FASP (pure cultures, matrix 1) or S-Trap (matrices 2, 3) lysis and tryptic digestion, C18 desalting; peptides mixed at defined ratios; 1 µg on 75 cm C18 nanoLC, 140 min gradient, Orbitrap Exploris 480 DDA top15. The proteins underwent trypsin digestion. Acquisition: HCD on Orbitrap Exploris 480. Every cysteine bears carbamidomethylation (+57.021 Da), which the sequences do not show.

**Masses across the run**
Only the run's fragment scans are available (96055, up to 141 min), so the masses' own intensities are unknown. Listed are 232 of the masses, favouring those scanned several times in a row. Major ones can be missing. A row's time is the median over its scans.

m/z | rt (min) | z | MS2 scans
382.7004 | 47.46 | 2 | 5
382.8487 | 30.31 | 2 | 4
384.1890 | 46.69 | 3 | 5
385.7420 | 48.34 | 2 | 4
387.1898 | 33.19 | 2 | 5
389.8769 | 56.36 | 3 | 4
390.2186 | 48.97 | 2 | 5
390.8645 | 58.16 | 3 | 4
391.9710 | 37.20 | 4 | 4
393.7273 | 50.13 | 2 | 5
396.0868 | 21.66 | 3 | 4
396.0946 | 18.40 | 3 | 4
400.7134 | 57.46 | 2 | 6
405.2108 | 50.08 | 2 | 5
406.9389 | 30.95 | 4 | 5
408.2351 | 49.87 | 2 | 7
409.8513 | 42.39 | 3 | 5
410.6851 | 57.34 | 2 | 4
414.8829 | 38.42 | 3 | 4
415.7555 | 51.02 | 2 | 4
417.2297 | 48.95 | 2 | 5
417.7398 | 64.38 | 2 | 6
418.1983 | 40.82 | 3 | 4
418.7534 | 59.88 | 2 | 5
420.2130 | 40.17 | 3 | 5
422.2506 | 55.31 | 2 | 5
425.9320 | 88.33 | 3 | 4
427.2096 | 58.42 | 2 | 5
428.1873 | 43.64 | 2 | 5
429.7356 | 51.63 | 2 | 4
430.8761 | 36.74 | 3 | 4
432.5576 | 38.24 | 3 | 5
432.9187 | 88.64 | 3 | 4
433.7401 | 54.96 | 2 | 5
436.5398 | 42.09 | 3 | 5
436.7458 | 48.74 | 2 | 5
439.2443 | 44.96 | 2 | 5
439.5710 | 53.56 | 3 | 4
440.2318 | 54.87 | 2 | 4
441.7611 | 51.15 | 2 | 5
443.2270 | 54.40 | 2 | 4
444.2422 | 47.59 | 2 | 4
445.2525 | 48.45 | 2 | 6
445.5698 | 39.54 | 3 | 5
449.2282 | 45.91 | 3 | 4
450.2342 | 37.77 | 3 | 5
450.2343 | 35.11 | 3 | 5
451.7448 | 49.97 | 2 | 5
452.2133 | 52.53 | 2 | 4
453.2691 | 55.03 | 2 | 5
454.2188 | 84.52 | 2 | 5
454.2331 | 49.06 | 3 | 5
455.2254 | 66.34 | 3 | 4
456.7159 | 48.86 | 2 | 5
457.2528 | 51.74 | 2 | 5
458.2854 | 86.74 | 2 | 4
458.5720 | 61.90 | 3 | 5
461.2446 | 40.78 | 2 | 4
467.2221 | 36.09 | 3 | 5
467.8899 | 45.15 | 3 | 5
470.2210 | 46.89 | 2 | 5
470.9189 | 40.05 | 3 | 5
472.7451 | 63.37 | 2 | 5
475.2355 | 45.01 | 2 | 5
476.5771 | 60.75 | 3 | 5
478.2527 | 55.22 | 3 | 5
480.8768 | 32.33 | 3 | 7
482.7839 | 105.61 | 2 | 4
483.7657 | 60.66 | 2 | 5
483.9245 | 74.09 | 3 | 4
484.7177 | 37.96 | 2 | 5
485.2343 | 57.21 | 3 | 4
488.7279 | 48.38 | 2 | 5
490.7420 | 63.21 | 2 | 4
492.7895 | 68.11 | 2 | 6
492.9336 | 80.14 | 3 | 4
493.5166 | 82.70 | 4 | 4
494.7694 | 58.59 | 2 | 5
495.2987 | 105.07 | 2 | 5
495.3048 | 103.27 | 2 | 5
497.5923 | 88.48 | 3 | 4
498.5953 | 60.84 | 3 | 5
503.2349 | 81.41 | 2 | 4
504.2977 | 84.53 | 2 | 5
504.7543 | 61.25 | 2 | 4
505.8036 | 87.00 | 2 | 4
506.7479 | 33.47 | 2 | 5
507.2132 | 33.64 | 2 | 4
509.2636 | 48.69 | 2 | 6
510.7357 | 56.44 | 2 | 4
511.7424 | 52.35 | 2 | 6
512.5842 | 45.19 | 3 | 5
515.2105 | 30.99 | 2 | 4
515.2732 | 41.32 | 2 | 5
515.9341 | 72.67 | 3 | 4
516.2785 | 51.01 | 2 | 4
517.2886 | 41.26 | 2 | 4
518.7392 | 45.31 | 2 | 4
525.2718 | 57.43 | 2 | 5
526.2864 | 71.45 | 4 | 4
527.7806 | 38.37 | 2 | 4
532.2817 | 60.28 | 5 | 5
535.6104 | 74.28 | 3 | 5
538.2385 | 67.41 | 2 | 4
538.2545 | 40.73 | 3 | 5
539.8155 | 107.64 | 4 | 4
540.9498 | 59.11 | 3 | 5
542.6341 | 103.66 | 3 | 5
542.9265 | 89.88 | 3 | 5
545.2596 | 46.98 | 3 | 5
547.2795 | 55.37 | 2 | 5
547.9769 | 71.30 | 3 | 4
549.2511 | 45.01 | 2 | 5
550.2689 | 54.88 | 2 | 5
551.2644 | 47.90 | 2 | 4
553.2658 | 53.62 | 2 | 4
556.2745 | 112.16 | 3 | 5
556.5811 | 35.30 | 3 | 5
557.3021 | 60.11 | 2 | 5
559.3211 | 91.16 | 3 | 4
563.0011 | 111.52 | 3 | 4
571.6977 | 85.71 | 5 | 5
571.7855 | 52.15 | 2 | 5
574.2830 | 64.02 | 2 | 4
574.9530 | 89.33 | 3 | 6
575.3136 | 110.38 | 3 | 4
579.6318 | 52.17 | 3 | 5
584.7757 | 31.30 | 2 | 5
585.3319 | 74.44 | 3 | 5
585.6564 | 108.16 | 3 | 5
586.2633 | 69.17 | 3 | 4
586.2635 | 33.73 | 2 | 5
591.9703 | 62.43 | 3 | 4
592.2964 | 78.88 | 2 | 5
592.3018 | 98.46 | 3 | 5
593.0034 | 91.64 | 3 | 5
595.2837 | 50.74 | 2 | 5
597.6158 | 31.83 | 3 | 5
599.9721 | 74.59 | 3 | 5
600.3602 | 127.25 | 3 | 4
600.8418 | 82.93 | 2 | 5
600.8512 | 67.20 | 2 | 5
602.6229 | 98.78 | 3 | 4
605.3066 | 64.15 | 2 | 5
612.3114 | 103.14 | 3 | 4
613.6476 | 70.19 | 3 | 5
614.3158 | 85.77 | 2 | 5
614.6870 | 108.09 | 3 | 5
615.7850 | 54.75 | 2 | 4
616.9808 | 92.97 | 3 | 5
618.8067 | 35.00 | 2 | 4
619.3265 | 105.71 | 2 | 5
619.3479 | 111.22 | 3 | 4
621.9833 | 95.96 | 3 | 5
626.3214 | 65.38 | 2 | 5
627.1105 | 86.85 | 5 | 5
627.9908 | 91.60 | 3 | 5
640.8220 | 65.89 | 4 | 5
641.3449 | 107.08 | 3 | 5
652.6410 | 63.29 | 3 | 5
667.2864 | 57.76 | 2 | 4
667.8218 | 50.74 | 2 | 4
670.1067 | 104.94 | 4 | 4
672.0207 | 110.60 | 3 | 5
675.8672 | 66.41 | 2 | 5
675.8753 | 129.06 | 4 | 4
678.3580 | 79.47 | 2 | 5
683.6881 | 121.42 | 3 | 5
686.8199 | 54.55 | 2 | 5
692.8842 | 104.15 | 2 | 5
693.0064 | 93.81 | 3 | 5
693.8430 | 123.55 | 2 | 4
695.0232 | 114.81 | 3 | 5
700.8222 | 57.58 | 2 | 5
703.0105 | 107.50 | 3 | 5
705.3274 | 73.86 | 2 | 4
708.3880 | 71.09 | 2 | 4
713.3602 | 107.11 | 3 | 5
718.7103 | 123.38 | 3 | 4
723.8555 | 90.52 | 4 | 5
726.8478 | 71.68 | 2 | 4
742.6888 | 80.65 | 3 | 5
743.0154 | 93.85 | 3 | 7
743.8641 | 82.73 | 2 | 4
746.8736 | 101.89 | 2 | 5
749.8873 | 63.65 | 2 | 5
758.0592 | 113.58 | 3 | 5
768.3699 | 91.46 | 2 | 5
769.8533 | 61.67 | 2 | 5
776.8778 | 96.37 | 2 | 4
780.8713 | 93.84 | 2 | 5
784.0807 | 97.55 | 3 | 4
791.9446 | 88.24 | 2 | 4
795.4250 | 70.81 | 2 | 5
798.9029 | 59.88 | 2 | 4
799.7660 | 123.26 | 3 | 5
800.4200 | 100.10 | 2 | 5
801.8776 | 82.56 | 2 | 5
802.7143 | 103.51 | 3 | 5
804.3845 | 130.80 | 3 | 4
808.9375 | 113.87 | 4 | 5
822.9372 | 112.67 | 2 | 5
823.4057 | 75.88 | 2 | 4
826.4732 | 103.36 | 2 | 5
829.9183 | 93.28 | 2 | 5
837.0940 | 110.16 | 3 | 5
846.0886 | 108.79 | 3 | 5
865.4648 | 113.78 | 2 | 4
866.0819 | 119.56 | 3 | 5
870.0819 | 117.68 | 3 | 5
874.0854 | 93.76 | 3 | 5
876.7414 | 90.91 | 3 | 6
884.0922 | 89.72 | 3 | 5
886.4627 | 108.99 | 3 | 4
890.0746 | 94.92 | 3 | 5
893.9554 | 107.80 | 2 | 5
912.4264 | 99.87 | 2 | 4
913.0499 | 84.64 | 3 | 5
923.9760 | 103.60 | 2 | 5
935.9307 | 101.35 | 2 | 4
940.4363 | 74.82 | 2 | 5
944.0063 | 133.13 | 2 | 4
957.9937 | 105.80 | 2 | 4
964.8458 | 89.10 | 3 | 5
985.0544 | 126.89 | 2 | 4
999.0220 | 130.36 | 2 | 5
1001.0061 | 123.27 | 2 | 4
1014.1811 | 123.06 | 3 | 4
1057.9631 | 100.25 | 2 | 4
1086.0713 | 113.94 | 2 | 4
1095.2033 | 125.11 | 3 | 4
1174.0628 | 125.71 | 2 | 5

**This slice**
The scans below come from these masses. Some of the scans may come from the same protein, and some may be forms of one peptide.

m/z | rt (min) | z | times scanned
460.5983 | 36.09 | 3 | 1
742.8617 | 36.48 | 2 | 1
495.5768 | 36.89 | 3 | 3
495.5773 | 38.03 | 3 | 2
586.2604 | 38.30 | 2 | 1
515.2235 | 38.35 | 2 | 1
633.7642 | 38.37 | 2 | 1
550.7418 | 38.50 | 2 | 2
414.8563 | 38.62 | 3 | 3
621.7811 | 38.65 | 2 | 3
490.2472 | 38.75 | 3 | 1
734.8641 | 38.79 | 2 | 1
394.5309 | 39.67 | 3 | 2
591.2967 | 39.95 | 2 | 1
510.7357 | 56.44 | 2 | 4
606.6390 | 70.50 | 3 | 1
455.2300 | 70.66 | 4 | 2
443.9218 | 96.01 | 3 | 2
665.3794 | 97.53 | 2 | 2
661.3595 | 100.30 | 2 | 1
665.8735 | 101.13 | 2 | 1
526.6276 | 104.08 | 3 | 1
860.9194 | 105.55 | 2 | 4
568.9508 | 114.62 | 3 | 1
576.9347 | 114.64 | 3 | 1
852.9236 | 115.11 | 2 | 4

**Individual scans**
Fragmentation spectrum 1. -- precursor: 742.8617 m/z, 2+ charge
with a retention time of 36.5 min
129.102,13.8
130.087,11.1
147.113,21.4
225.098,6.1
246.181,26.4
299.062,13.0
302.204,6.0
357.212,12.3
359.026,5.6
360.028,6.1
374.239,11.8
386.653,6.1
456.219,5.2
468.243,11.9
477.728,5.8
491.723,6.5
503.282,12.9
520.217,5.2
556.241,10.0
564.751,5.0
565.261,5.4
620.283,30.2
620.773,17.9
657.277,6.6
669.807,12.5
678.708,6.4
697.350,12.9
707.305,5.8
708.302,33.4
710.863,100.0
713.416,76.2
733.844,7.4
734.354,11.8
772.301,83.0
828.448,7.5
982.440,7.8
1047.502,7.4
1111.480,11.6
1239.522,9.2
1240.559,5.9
Peptide: M(+15.99)RSEHDPIEQVK (prob. 0.99)
Marked peaks: 147.113 y1, 246.181 y2, 374.239 y3, 503.282 y4, 713.416 y6, 357.212 y6^2, 828.448 y7, 520.217 b4, 657.277 b5, 772.301 b6, 386.653 b6^2, 982.440 b8, 491.723 b8^2, 1111.480 b9, 556.241 b9^2, 669.807 b11^2, 129.102 y1-H2O, 130.087 y1-NH3, 456.219 b4-CH4SO, 708.302 b6-CH4SO, 710.863 precursor-CH4SO^2, 734.354 precursor-NH3^2, 468.243 int PIEQ

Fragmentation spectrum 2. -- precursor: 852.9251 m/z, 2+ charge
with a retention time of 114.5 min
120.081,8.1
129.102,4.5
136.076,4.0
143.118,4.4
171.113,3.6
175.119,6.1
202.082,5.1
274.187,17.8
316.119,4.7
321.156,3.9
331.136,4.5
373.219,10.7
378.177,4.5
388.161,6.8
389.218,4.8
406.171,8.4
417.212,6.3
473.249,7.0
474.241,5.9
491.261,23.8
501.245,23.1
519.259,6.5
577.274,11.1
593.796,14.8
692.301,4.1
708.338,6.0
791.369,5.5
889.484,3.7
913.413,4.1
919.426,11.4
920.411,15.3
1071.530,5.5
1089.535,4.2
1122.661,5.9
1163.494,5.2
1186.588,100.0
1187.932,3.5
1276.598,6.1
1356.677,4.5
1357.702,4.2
Peptide: GSGFGIPGIQVDGMDVR (prob. 0.99)
Marked peaks: 175.119 y1, 274.187 y2, 389.218 y3, 577.274 y5, 692.301 y6, 791.369 y7, 919.426 y8, 1089.535 y10, 1186.588 y11, 593.796 y11^2, 1356.677 y13, 202.082 b3, 406.171 b5, 519.259 b6, 1071.530 y10-H2O, 331.136 b4-H2O, 388.161 b5-H2O, 501.245 b6-H2O, 378.177 a5, 491.261 a6, 143.118 int GI-CO, 171.113 int GI, 120.081 F immonium

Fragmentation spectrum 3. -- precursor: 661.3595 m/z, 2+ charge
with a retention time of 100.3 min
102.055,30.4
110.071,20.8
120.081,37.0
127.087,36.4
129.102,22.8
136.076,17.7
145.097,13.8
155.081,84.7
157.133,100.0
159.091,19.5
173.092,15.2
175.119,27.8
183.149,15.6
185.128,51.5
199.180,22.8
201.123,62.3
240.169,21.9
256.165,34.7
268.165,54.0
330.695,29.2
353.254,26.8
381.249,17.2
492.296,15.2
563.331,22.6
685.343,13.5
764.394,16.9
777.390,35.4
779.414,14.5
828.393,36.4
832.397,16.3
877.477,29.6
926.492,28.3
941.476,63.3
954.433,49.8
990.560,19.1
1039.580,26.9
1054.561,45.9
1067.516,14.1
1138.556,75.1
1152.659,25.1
Peptide: GPIILEM(+15.99)LTYR (prob. 0.99)
Marked peaks: 175.119 y1, 828.393 y6, 941.476 y7, 1054.561 y8, 155.081 b2, 268.165 b3, 381.249 b4, 764.394 y6-CH4SO, 877.477 y7-CH4SO, 990.560 y8-CH4SO, 127.087 a2, 240.169 a3, 353.254 a4, 102.055 E immonium, 136.076 Y immonium

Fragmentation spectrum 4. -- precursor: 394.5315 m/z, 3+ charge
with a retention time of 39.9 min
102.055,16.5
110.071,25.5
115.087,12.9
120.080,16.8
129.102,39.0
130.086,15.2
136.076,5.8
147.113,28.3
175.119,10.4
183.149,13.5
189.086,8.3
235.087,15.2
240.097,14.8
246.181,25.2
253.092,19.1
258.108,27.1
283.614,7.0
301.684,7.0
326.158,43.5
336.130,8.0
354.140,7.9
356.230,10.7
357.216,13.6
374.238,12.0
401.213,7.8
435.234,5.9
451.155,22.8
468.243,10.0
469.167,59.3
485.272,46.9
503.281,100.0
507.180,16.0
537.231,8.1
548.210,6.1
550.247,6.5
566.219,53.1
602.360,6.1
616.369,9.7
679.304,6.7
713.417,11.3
Against scan 1, the neutral mass is about 303.14 Da lighter. Shared peaks include scan 1's y1, y2, y3, y4, y6 and y6^2. Shifted by that mass, divided by the ion's charge: that scan's b5 to 354.140 (b3 here), b6 to 469.167 (b4 here), b6^2 to 235.087 (b4^2 here), b8 to 679.304 (b6 here).
Peptide: SEHDPIEQVK (prob. 0.99)
Marked peaks: 147.113 y1, 246.181 y2, 374.238 y3, 503.281 y4, 616.369 y5, 713.417 y6, 357.216 y6^2, 354.140 b3, 469.167 b4, 235.087 b4^2, 566.219 b5, 283.614 b5^2, 679.304 b6, 129.102 y1-H2O, 130.086 y1-NH3, 356.230 y3-H2O, 485.272 y4-H2O, 336.130 b3-H2O, 451.155 b4-H2O, 548.210 b5-H2O, 189.086 a2, 240.097 int EQ-H2O, 253.092 int HD, 258.108 int EQ, 468.243 int PIEQ, 102.055 E immonium, 110.071 H immonium

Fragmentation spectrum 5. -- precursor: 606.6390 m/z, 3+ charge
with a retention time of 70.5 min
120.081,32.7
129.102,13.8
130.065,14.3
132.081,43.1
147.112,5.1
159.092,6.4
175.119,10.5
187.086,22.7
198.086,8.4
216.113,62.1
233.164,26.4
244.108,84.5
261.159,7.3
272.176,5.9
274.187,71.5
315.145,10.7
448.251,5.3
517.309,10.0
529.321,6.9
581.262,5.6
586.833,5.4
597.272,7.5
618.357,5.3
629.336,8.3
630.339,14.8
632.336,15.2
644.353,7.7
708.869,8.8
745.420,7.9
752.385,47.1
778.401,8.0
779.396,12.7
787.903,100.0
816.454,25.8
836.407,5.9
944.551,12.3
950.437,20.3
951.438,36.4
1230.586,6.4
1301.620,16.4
Peptide: GWASEDDLKAIDKDVR (prob. 0.99)
Marked peaks: 175.119 y1, 274.187 y2, 517.309 y4, 632.336 y5, 745.420 y6, 816.454 y7, 944.551 y8, 529.321 y9^2, 586.833 y10^2, 644.353 y11^2, 708.869 y12^2, 752.385 y13^2, 787.903 y14^2, 244.108 b2, 315.145 b3, 779.396 y14-NH3^2, 216.113 a2, 159.092 W immonium

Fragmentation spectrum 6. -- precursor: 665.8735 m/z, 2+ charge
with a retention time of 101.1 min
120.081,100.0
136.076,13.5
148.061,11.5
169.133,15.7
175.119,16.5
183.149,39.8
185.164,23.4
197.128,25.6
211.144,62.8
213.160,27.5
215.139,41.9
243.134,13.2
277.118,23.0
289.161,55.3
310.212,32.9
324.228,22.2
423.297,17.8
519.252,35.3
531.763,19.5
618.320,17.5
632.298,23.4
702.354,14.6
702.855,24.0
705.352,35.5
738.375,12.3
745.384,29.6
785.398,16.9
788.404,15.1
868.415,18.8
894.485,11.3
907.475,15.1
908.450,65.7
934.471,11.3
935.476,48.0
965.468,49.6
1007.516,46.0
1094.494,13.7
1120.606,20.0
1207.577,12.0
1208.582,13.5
Peptide: LPIVYIVEN(+0.98)NR (prob. 0.95)
Marked peaks: 175.119 y1, 289.161 y2, 632.298 y5, 745.384 y6, 908.450 y7, 1007.516 y8, 1120.606 y9, 211.144 b2, 324.228 b3, 423.297 b4, 183.149 a2, 310.212 int PIV, 136.076 Y immonium

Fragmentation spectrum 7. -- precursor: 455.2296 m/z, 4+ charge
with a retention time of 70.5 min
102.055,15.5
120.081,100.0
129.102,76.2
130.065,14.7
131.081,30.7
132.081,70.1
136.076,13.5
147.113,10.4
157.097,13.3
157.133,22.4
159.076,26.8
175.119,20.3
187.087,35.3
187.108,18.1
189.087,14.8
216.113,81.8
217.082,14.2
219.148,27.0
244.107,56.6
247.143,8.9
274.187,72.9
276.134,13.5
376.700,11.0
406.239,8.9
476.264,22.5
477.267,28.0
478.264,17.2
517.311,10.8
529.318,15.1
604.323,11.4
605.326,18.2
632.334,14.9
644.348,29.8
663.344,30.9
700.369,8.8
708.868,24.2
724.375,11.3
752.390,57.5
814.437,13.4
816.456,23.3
Same neutral mass as scan 5, at another charge and at about the same time. Recurring here: that scan's y2, y4, y5, y7, y9^2, y11^2, y12^2 and y13^2.
Peptide: GWASEDDLKAIDKDVR (prob. 0.99)
Marked peaks: 175.119 y1, 274.187 y2, 517.311 y4, 632.334 y5, 816.456 y7, 529.318 y9^2, 644.348 y11^2, 708.868 y12^2, 752.390 y13^2, 244.107 b2, 216.113 a2, 102.055 E immonium

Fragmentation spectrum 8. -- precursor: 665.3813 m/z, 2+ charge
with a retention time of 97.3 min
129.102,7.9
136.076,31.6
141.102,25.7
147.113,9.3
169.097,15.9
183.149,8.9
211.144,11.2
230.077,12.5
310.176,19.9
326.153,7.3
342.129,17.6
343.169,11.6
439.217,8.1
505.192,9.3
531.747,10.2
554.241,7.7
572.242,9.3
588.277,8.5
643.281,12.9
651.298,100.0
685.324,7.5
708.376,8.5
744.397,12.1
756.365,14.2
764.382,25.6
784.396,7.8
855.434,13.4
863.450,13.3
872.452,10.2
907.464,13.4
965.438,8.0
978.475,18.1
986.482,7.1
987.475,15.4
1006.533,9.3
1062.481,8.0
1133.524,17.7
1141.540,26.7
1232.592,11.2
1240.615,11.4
Against scan 6, this peptide measures about 0.98 Da lighter. Shared peaks include that scan's b2. Shifted by that mass: that scan's y6 to 744.397, y7 to 907.464, y8 to 1006.533.
Peptide: LPIVYIVENNR (prob. 0.90)
Marked peaks: 744.397 y6, 907.464 y7, 1006.533 y8, 211.144 b2, 183.149 a2, 136.076 Y immonium
Likely co-fragmented peptide: APSYSHLVYDVLPDEYK (3+), giving 147.113 y1, 169.097 b2, 310.176 y2, 439.217 y3, 643.281 b6, 651.298 y5, 756.365 b7, 764.382 y6, 855.434 b8, 863.450 y7, 978.475 y8, 1133.524 b10, 1141.540 y9, 1232.592 b11, 1240.615 y10

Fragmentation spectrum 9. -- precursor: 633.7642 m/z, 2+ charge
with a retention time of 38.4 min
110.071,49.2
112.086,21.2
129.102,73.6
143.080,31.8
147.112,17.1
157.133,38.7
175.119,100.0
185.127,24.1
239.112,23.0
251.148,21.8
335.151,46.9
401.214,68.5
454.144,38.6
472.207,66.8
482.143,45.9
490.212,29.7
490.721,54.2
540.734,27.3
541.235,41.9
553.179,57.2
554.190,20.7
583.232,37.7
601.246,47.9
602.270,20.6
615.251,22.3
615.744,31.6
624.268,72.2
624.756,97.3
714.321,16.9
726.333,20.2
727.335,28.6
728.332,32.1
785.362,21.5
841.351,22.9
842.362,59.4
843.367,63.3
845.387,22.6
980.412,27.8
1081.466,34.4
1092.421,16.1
Peptide: AAADEALEHCR with an aluminium ion in place of three protons (+23.958 Da); the site is not settled (prob. 0.90)
Marked peaks: 175.119 y1, 335.151 y2, 472.207 y3, 601.246 y4, 714.321 y5, 785.362 y6, 143.080 b2, 482.143 b5, 553.179 b6, 1092.421 b10, 583.232 y4-H2O, 624.756 precursor-H2O^2, 110.071 H immonium, 112.086 R-NH3 immonium

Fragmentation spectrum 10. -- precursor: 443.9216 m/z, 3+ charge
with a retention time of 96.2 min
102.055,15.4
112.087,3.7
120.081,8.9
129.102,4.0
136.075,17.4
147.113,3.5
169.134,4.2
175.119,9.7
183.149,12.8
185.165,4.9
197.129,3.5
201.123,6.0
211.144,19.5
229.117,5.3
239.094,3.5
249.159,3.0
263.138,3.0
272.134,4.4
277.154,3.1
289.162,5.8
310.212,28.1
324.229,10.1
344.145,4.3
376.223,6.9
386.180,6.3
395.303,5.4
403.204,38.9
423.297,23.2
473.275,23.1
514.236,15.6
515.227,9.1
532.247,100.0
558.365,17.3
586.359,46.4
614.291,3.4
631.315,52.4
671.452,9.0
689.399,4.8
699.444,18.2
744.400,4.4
Relative to scan 6, this peptide measures about 0.99 Da lighter. Shared peaks include that scan's b2, b3, b4, y1 and y2. Moved by the same mass: scan 6's y5 to 631.315, y6 to 744.400.
Peptide: LPIVYIVENNR (prob. 0.99)
Marked peaks: 175.119 y1, 289.162 y2, 403.204 y3, 532.247 y4, 631.315 y5, 744.400 y6, 211.144 b2, 324.229 b3, 423.297 b4, 586.359 b5, 699.444 b6, 272.134 y2-NH3, 386.180 y3-NH3, 514.236 y4-H2O, 614.291 y5-NH3, 183.149 a2, 395.303 a4, 558.365 a5, 671.452 a6, 201.123 int VE-CO, 229.117 int VE, 249.159 int YI-CO, 263.138 int VY, 277.154 int YI, 310.212 int PIV, 376.223 int IVY, 473.275 int PIVY, 102.055 E immonium, 112.087 R-NH3 immonium, 136.075 Y immonium

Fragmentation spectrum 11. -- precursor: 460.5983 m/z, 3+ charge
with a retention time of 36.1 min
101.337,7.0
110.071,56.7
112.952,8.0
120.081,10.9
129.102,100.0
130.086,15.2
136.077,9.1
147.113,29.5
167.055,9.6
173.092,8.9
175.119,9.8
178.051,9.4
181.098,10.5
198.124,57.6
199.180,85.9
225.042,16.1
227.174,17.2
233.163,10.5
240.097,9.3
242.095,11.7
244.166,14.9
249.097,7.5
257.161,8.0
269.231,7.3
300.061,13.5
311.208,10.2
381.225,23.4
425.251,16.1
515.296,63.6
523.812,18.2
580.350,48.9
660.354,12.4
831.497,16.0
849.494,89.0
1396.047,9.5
Peptide: unknown

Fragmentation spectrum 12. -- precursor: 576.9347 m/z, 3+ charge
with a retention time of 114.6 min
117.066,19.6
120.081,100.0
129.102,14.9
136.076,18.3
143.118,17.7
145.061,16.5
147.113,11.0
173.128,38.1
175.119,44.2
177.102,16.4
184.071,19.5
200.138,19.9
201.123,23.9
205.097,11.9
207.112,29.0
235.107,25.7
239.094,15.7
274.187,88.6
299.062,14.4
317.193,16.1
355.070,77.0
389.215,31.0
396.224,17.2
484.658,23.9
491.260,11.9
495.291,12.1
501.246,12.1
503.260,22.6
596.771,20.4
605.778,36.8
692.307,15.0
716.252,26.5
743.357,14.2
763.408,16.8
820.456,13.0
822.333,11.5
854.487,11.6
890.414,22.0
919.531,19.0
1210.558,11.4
Peptide: GSGFGIPGIQVDGMDVR, carrying an aluminium ion in place of three protons (+23.958 Da) at an undetermined site (prob. 0.40)
Marked peaks: 175.119 y1, 274.187 y2, 716.252 y6, 1210.558 y11, 605.778 y11^2, 145.061 b2, 596.771 y11-H2O^2, 184.071 b3-H2O, 501.246 b6-H2O, 117.066 a2, 177.102 int GF-CO, 205.097 int GF, 396.224 int PGIQ, 495.291 int PGIQV, 120.081 F immonium

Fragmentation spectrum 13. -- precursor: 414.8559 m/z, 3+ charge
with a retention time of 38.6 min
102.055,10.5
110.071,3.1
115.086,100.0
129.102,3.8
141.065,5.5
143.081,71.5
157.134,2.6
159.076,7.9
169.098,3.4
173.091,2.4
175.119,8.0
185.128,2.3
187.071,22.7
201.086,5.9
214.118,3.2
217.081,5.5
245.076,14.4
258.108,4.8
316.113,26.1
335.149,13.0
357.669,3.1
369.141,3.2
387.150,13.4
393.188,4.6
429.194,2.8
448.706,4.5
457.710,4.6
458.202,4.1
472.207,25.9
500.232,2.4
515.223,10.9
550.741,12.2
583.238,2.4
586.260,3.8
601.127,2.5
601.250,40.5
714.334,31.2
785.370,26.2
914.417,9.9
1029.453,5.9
Relative to scan 9, the neutral mass is about 23.97 Da lighter. The peaks in common include scan 9's b2, y1, y2, y3, y4, y5 and y6.
Peptide: AAADEALEHCR (prob. 0.99)
Marked peaks: 175.119 y1, 335.149 y2, 472.207 y3, 601.250 y4, 714.334 y5, 357.669 y5^2, 785.370 y6, 393.188 y6^2, 914.417 y7, 457.710 y7^2, 515.223 y8^2, 550.741 y9^2, 586.260 y10^2, 143.081 b2, 214.118 b3, 583.238 y4-H2O, 448.706 y7-H2O^2, 115.086 a2, 157.134 int AL-CO, 159.076 int AD-CO, 173.091 int EA-CO, 185.128 int AL, 187.071 int AD, 201.086 int EA, 217.081 int DE-CO, 245.076 int DE, 258.108 int AAD, 316.113 int ADE, 387.150 int AADE, 429.194 int DEAL, 102.055 E immonium, 110.071 H immonium

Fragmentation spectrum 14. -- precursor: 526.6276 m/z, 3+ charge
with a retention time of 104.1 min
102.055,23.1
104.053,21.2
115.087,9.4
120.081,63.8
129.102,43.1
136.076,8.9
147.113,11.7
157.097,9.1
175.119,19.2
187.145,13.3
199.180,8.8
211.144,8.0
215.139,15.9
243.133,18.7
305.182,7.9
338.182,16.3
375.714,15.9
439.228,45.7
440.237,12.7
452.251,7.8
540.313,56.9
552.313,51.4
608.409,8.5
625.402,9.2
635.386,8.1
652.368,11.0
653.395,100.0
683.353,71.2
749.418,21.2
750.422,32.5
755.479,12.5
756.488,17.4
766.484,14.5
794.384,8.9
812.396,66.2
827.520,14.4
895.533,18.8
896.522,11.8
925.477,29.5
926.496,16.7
Peptide: SGKGPIILEMLTYR (prob. 0.99)
Marked peaks: 175.119 y1, 338.182 y2, 439.228 y3, 552.313 y4, 683.353 y5, 812.396 y6, 925.477 y7, 540.313 b6, 653.395 b7, 766.484 b8, 794.384 y6-H2O, 635.386 b7-H2O, 625.402 a7, 187.145 int LT-CO, 211.144 int PI, 215.139 int LT, 243.133 int LE, 102.055 E immonium, 104.053 M immonium, 136.076 Y immonium
Likely co-fragmented peptide: VGLKPLFAPSIFSAK (3+), giving 147.113 y1, 157.097 b2, 305.182 y3, 452.251 y4, 608.409 b6, 652.368 y6, 749.418 y7, 755.479 b7

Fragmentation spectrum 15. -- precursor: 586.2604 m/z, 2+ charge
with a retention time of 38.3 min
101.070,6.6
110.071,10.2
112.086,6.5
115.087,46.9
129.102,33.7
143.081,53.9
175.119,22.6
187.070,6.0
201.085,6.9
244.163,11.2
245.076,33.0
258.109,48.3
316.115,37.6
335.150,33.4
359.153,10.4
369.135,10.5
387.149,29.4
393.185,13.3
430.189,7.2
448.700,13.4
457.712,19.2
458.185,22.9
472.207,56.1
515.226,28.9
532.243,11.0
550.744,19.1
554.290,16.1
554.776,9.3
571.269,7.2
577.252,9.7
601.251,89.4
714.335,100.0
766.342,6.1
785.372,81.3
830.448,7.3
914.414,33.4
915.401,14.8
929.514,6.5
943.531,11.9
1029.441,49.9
Compared with scan 13, the neutral mass is about 71.04 Da lighter. The peaks in common include that scan's y4, y5, y6, y6^2, y7, y7^2, y8^2 and y9^2.
Peptide: AADEALEHCR (prob. 0.99)
Marked peaks: 175.119 y1, 335.150 y2, 472.207 y3, 601.251 y4, 714.335 y5, 785.372 y6, 393.185 y6^2, 914.414 y7, 457.712 y7^2, 1029.441 y8, 515.226 y8^2, 550.744 y9^2, 143.081 b2, 258.109 b3, 387.149 b4, 458.185 b5, 571.269 b6, 115.087 a2, 577.252 precursor-H2O^2, 187.070 int AD, 201.085 int EA, 245.076 int DE, 316.115 int ADE, 110.071 H immonium, 112.086 R-NH3 immonium

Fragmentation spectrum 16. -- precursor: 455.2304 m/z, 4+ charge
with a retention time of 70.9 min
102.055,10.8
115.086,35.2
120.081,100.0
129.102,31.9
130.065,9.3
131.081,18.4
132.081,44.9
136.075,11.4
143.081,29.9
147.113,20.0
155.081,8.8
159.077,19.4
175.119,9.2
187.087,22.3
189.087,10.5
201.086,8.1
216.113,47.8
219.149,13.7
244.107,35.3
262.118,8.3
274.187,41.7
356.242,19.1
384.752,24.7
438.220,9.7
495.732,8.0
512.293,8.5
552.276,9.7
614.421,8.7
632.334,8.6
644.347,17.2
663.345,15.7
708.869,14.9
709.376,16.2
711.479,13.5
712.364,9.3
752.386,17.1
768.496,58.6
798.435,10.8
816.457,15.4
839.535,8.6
Same neutral mass as scan 5, in a different charge state and at about the same time. The peaks in common include scan 5's b2, y1, y2, y5, y7, y11^2, y12^2 and y13^2.
Peptide: GWASEDDLKAIDKDVR (prob. 0.99)
Marked peaks: 175.119 y1, 274.187 y2, 632.334 y5, 816.457 y7, 644.347 y11^2, 708.869 y12^2, 752.386 y13^2, 244.107 b2, 216.113 a2, 102.055 E immonium, 709.376 y12^2 iso1

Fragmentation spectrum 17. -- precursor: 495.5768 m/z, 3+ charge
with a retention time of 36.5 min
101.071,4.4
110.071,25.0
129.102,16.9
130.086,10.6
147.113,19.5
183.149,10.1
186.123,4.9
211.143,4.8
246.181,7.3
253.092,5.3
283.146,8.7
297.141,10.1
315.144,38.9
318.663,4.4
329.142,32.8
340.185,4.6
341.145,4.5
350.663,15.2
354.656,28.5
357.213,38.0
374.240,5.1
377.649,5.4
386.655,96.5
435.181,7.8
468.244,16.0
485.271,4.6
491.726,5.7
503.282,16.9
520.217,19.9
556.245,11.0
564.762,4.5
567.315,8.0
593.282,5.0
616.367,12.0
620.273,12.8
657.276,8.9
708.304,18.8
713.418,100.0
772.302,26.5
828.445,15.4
The same neutral mass as scan 1, at another charge and at about the same time. Recurring here: that scan's b9^2, y1, y2, y3, y4, y6, y6^2 and y7.
Peptide: M(+15.99)RSEHDPIEQVK (prob. 0.99)
Marked peaks: 147.113 y1, 246.181 y2, 374.240 y3, 503.282 y4, 616.367 y5, 713.418 y6, 357.213 y6^2, 828.445 y7, 520.217 b4, 657.276 b5, 329.142 b5^2, 772.302 b6, 386.655 b6^2, 435.181 b7^2, 491.726 b8^2, 556.245 b9^2, 620.273 b10^2, 129.102 y1-H2O, 130.086 y1-NH3, 485.271 y4-H2O, 593.282 b5-CH4SO, 708.304 b6-CH4SO, 377.649 b6-H2O^2, 183.149 int PI-CO, 211.143 int PI, 253.092 int HD, 340.185 int PIE, 468.244 int PIEQ, 567.315 int PIEQV, 101.071 Q immonium, 110.071 H immonium

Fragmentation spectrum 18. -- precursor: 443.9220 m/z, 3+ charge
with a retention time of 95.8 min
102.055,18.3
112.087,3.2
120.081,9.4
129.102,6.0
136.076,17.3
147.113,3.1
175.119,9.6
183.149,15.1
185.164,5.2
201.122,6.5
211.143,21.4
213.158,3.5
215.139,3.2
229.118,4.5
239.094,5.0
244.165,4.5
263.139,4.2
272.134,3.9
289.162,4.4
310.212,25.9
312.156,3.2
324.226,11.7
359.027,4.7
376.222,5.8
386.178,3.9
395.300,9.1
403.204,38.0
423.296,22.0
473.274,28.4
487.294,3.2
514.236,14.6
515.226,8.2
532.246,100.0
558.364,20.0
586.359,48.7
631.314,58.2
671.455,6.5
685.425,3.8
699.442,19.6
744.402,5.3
Same precursor as scan 10 and at about the same time. The peaks in common include that scan's b5, b6, y1, y2, y3, y4, y5 and y6.
Peptide: LPIVYIVENNR (prob. 0.99)
Marked peaks: 175.119 y1, 289.162 y2, 403.204 y3, 532.246 y4, 631.314 y5, 744.402 y6, 211.143 b2, 324.226 b3, 423.296 b4, 586.359 b5, 699.442 b6, 272.134 y2-NH3, 386.178 y3-NH3, 514.236 y4-H2O, 183.149 a2, 395.300 a4, 558.364 a5, 185.164 int IV-CO, 201.122 int VE-CO, 213.158 int IV, 229.118 int VE, 263.139 int VY, 310.212 int PIV, 376.222 int IVY, 473.274 int PIVY, 685.425 int PIVYIV, 102.055 E immonium, 112.087 R-NH3 immonium, 136.076 Y immonium

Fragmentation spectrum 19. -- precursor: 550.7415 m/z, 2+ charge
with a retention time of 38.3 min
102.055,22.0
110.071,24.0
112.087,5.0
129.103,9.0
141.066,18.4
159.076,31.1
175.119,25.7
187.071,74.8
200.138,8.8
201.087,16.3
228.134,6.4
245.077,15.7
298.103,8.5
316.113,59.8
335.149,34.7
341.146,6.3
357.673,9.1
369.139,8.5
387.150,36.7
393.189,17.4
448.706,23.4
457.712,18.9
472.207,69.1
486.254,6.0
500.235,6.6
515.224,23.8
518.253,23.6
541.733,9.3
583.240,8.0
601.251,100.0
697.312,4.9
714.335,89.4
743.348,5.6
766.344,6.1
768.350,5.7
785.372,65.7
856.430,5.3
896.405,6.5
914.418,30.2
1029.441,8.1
Against scan 15, the neutral mass is about 71.04 Da lighter. Recurring here: scan 15's y4, y5, y6, y6^2, y7, y7^2, y8 and y8^2. Shifted by that mass: scan 15's b3 to 187.071 (b2 here), b4 to 316.113 (b3 here), b5 to 387.150 (b4 here), b6 to 500.235 (b5 here).
Peptide: ADEALEHCR (prob. 0.99)
Marked peaks: 175.119 y1, 335.149 y2, 472.207 y3, 601.251 y4, 714.335 y5, 357.673 y5^2, 785.372 y6, 393.189 y6^2, 914.418 y7, 457.712 y7^2, 1029.441 y8, 515.224 y8^2, 187.071 b2, 316.113 b3, 387.150 b4, 500.235 b5, 583.240 y4-H2O, 697.312 y5-NH3, 768.350 y6-NH3, 896.405 y7-H2O, 448.706 y7-H2O^2, 298.103 b3-H2O, 369.139 b4-H2O, 159.076 a2, 541.733 precursor-H2O^2, 201.087 int EA, 245.077 int DE, 102.055 E immonium, 110.071 H immonium, 112.087 R-NH3 immonium

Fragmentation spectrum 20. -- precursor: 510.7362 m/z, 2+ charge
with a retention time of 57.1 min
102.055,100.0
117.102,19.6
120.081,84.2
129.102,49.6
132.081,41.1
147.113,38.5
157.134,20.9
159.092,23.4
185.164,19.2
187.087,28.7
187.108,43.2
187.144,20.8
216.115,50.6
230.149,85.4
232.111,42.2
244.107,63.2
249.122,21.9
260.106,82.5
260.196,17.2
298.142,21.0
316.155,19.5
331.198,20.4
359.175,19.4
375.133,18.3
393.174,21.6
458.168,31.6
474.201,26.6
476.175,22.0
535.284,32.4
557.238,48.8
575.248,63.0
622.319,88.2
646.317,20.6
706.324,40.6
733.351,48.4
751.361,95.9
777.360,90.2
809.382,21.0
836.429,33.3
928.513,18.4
Peptide: GWASEDDLK (prob. 0.99)
Marked peaks: 147.113 y1, 260.196 y2, 706.324 y6, 777.360 y7, 244.107 b2, 129.102 y1-H2O, 216.115 a2, 102.055 E immonium, 159.092 W immonium

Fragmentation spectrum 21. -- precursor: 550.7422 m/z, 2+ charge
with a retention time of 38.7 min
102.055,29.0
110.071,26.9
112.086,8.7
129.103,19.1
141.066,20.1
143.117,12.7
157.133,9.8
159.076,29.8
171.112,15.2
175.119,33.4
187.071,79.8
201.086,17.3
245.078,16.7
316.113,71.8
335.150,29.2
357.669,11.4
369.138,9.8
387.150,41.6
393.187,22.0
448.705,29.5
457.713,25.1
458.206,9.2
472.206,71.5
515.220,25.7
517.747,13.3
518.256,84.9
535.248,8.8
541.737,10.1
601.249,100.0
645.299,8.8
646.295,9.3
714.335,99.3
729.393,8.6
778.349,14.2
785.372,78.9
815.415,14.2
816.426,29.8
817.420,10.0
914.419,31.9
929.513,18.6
The same precursor as scan 19 and at about the same time. Shared peaks include scan 19's y4, y5, y5^2, y6, y6^2, y7, y7^2 and y8^2.
Peptide: ADEALEHCR (prob. 0.99)
Marked peaks: 175.119 y1, 335.150 y2, 472.206 y3, 601.249 y4, 714.335 y5, 357.669 y5^2, 785.372 y6, 393.187 y6^2, 914.419 y7, 457.713 y7^2, 515.220 y8^2, 187.071 b2, 316.113 b3, 387.150 b4, 448.705 y7-H2O^2, 369.138 b4-H2O, 159.076 a2, 541.737 precursor-H2O^2, 201.086 int EA, 245.078 int DE, 102.055 E immonium, 110.071 H immonium, 112.086 R-NH3 immonium

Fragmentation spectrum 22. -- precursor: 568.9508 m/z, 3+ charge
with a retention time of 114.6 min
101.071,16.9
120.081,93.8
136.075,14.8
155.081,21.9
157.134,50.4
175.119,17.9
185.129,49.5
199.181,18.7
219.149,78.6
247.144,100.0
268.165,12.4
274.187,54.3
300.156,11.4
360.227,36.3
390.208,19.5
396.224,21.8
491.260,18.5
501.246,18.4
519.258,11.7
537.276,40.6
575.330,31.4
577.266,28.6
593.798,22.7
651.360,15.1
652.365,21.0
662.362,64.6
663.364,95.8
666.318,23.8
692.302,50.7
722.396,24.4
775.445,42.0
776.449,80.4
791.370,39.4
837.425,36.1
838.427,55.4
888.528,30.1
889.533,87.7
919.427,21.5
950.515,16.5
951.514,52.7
Same neutral mass as scan 2, in a different charge state and at about the same time. The peaks in common include that scan's b6, y1, y2, y6, y7, y8 and y11^2.
Peptide: GSGFGIPGIQVDGMDVR (prob. 0.90)
Marked peaks: 175.119 y1, 274.187 y2, 692.302 y6, 791.370 y7, 919.427 y8, 593.798 y11^2, 519.258 b6, 501.246 b6-H2O, 491.260 a6, 268.165 int GIP, 396.224 int PGIQ, 101.071 Q immonium, 120.081 F immonium
Likely co-fragmented peptide: VFLISPFVGR (2+), giving 247.144 b2, 360.227 b3, 575.330 y5, 662.362 y6, 775.445 y7, 888.528 y8

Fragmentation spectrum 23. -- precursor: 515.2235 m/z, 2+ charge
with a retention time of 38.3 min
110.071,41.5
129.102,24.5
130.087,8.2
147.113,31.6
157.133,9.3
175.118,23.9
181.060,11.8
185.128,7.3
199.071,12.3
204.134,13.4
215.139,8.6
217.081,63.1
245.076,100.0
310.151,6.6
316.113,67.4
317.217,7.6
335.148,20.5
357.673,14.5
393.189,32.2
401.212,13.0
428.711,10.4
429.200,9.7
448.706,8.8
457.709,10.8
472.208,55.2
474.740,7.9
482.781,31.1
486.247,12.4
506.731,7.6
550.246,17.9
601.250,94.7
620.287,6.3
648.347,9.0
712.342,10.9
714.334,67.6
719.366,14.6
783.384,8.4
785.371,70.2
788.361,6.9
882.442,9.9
Compared with scan 19, the neutral mass is about 71.04 Da lighter. Recurring here: scan 19's y2, y3, y4, y5, y5^2, y6, y6^2 and y7^2. Shifted by that mass: that scan's b3 to 245.076 (b2 here), b4 to 316.113 (b3 here), b5 to 429.200 (b4 here).
Peptide: DEALEHCR (prob. 0.99)
Marked peaks: 175.118 y1, 335.148 y2, 472.208 y3, 601.250 y4, 714.334 y5, 357.673 y5^2, 785.371 y6, 393.189 y6^2, 457.709 y7^2, 245.076 b2, 316.113 b3, 429.200 b4, 448.706 y7-H2O^2, 217.081 a2, 157.133 int AL-CO, 185.128 int AL, 110.071 H immonium

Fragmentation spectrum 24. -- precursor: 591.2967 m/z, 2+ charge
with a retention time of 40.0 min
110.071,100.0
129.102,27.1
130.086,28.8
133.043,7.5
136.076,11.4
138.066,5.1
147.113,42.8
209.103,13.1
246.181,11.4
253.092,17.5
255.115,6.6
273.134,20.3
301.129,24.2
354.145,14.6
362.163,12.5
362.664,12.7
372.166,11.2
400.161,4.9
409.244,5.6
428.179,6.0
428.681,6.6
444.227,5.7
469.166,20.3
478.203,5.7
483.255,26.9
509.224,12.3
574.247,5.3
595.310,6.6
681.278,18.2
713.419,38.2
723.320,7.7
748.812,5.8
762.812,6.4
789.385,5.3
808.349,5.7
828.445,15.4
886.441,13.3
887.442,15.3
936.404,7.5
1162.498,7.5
Same neutral mass as scan 4, in a different charge state and at about the same time. Recurring here: scan 4's b4, y1, y2 and y6.
Peptide: SEHDPIEQVK (prob. 0.99)
Marked peaks: 147.113 y1, 246.181 y2, 713.419 y6, 828.445 y7, 483.255 y8^2, 469.166 b4, 808.349 b7, 936.404 b8, 129.102 y1-H2O, 130.086 y1-NH3, 253.092 int HD, 110.071 H immonium

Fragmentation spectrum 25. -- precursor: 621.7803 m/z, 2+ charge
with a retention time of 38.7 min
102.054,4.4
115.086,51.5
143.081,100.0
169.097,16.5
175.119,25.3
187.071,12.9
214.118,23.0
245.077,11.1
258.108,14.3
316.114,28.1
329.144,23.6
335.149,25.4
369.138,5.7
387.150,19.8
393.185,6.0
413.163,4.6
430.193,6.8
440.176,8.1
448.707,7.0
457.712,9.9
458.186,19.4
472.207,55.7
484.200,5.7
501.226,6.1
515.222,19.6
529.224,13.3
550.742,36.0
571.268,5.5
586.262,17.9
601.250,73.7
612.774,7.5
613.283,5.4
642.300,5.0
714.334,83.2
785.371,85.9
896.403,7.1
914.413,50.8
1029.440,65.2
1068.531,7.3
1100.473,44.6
The same neutral mass as scan 13, at another charge and at about the same time. Shared peaks include scan 13's y5, y6, y6^2, y7, y7^2, y8^2, y9^2 and y10^2.
Peptide: AAADEALEHCR (prob. 0.99)
Marked peaks: 175.119 y1, 335.149 y2, 472.207 y3, 601.250 y4, 714.334 y5, 785.371 y6, 393.185 y6^2, 914.413 y7, 457.712 y7^2, 1029.440 y8, 515.222 y8^2, 1100.473 y9, 550.742 y9^2, 586.262 y10^2, 143.081 b2, 214.118 b3, 329.144 b4, 458.186 b5, 529.224 b6, 896.403 y7-H2O, 448.707 y7-H2O^2, 440.176 b5-H2O, 115.086 a2, 430.193 a5, 501.226 a6, 612.774 precursor-H2O^2, 187.071 int AD, 245.077 int DE, 258.108 int AAD, 316.114 int ADE, 387.150 int AADE, 102.054 E immonium

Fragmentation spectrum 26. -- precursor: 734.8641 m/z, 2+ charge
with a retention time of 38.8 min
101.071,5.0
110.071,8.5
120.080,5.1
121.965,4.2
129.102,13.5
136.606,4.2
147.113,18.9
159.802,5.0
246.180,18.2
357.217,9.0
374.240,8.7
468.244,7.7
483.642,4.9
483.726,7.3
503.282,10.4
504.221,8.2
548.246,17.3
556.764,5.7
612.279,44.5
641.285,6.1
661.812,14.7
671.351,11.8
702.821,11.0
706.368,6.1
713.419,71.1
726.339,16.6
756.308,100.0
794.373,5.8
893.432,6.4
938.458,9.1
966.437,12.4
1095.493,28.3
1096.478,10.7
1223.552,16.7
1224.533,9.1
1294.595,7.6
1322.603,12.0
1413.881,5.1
Against scan 17, the neutral mass is about 15.99 Da lighter. Shared peaks include that scan's y1, y2, y3, y4, y6 and y6^2. Moved by the same mass, divided by the ion's charge: that scan's b4 to 504.221, b5 to 641.285, b6 to 756.308, b8^2 to 483.726, b9^2 to 548.246.
Peptide: MRSEHDPIEQVK (prob. 0.99)
Marked peaks: 147.113 y1, 246.180 y2, 374.240 y3, 503.282 y4, 713.419 y6, 357.217 y6^2, 504.221 b4, 641.285 b5, 756.308 b6, 966.437 b8, 483.726 b8^2, 1095.493 b9, 548.246 b9^2, 1223.552 b10, 612.279 b10^2, 1322.603 b11, 661.812 b11^2, 129.102 y1-H2O, 726.339 precursor-NH3^2, 468.244 int PIEQ, 101.071 Q immonium, 110.071 H immonium

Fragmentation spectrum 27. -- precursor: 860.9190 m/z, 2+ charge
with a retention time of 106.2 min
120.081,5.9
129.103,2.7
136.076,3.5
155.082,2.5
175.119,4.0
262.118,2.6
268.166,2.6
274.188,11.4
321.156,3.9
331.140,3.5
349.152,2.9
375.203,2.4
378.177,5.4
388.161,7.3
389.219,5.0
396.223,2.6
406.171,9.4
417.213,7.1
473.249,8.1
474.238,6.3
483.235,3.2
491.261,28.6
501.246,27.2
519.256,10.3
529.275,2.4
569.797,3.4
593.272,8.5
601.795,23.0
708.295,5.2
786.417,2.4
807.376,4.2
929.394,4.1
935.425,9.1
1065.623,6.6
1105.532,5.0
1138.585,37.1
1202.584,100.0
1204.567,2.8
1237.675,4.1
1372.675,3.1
Against scan 2, this peptide measures about 15.99 Da heavier. Recurring here: that scan's b5, b6, y1, y2 and y3. Shifted by that mass: that scan's y5 to 593.272, y6 to 708.295, y8 to 935.425, y10 to 1105.532, y11 to 1202.584.
Peptide: GSGFGIPGIQVDGM(+15.99)DVR (prob. 0.99)
Marked peaks: 175.119 y1, 274.188 y2, 389.219 y3, 593.272 y5, 708.295 y6, 935.425 y8, 1105.532 y10, 1202.584 y11, 601.795 y11^2, 349.152 b4, 406.171 b5, 519.256 b6, 786.417 b9, 529.275 y5-CH4SO, 1138.585 y11-CH4SO, 569.797 y11-CH4SO^2, 331.140 b4-H2O, 388.161 b5-H2O, 501.246 b6-H2O, 321.156 a4, 378.177 a5, 491.261 a6, 155.082 int PG, 262.118 int GFG, 268.166 int GIP, 375.203 int GFGI, 396.223 int PGIQ, 120.081 F immonium

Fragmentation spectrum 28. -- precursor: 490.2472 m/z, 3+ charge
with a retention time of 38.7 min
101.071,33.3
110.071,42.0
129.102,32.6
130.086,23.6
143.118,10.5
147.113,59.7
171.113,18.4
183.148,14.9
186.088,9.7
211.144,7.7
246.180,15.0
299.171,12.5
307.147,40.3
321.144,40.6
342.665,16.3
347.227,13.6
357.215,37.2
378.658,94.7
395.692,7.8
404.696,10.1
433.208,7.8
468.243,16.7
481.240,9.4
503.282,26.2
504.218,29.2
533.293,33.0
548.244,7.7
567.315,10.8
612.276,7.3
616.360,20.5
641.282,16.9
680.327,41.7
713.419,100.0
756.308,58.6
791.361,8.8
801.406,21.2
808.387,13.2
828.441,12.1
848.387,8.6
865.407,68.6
The same neutral mass as scan 26, at another charge and at about the same time. Shared peaks include scan 26's b6, b9^2, b10^2, y1, y2, y4, y6 and y6^2.
Peptide: MRSEHDPIEQVK (prob. 0.99)
Marked peaks: 147.113 y1, 246.180 y2, 503.282 y4, 616.360 y5, 713.419 y6, 357.215 y6^2, 828.441 y7, 504.218 b4, 641.282 b5, 321.144 b5^2, 756.308 b6, 378.658 b6^2, 548.244 b9^2, 612.276 b10^2, 129.102 y1-H2O, 130.086 y1-NH3, 183.148 int PI-CO, 211.144 int PI, 468.243 int PIEQ, 567.315 int PIEQV, 101.071 Q immonium, 110.071 H immonium
Likely co-fragmented peptide: LGQM(+15.99)GETVK (2+), giving 171.113 b2, 299.171 b3, 347.227 y3, 533.293 y5, 680.327 y6, 808.387 y7, 865.407 y8

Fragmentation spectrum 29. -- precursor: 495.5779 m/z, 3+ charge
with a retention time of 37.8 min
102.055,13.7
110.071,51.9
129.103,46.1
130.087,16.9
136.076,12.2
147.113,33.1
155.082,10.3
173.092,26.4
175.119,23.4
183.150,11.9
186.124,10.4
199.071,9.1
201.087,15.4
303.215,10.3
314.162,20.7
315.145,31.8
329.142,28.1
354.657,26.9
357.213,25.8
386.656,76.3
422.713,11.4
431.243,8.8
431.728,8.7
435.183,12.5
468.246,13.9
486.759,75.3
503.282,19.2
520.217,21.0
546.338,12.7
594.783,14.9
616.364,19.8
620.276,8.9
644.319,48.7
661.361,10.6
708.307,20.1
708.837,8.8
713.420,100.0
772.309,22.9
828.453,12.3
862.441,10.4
The same neutral mass as scan 1, at another charge. Recurring here: that scan's b4, b6, b6^2, y1, y4, y6, y6^2 and y7.
Peptide: M(+15.99)RSEHDPIEQVK (prob. 0.99)
Marked peaks: 147.113 y1, 503.282 y4, 616.364 y5, 713.420 y6, 357.213 y6^2, 828.453 y7, 520.217 b4, 329.142 b5^2, 772.309 b6, 386.656 b6^2, 435.183 b7^2, 620.276 b10^2, 129.103 y1-H2O, 130.087 y1-NH3, 708.307 b6-CH4SO, 468.246 int PIEQ, 102.055 E immonium, 110.071 H immonium

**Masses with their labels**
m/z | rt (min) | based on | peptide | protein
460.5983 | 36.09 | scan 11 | unknown | -
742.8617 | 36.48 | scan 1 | M(+15.99)RSEHDPIEQVK | pdhA
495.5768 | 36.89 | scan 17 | M(+15.99)RSEHDPIEQVK | pdhA
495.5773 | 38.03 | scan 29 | M(+15.99)RSEHDPIEQVK | pdhA
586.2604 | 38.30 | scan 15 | AADEALEHCR | pdhA
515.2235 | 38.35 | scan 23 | DEALEHCR | pdhA
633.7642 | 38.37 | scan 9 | AAADEALEHCR + an aluminium ion in place of three protons (+23.958 Da) (site open) | pdhA
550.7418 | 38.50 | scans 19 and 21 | ADEALEHCR | pdhA
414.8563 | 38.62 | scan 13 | AAADEALEHCR | pdhA
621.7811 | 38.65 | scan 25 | AAADEALEHCR | pdhA
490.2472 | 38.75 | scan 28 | MRSEHDPIEQVK | pdhA
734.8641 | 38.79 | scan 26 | MRSEHDPIEQVK | pdhA
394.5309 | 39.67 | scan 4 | SEHDPIEQVK | pdhA
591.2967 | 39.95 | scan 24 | SEHDPIEQVK | pdhA
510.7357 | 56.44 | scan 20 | GWASEDDLK | pdhA
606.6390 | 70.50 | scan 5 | GWASEDDLKAIDKDVR | pdhA
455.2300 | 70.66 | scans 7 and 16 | GWASEDDLKAIDKDVR | pdhA
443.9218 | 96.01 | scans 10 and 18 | LPIVYIVENNR | pdhA
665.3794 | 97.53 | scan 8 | LPIVYIVENNR | pdhA
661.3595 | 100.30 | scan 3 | GPIILEM(+15.99)LTYR | pdhA
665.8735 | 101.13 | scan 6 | LPIVYIVEN(+0.98)NR | pdhA
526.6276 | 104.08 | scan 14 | SGKGPIILEMLTYR | pdhA
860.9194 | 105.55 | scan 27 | GSGFGIPGIQVDGM(+15.99)DVR | pdhA
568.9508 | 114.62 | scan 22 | GSGFGIPGIQVDGMDVR | pdhA
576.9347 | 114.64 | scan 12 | GSGFGIPGIQVDGMDVR + an aluminium ion in place of three protons (+23.958 Da) (site open) (only a guess) | pdhA, if the peptide is right
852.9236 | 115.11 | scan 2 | GSGFGIPGIQVDGMDVR | pdhA

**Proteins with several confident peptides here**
- Scans 1, 2, 3, 4, 5, 6, 7, 8, 9, 10, 13, 14, 15, 16, 17, 18, 19, 20, 21, 22, 23, 24, 25, 26, 27, 28 and 29: 12 peptides of Pyruvate dehydrogenase E1 component subunit alpha (pdhA, Q1MH34, Rhizobium johnstonii). These scans cover residues 193-203, 223-239, 243-267, 288-299 and 306-321 of its 348 residues. Scan 12 may belong here too.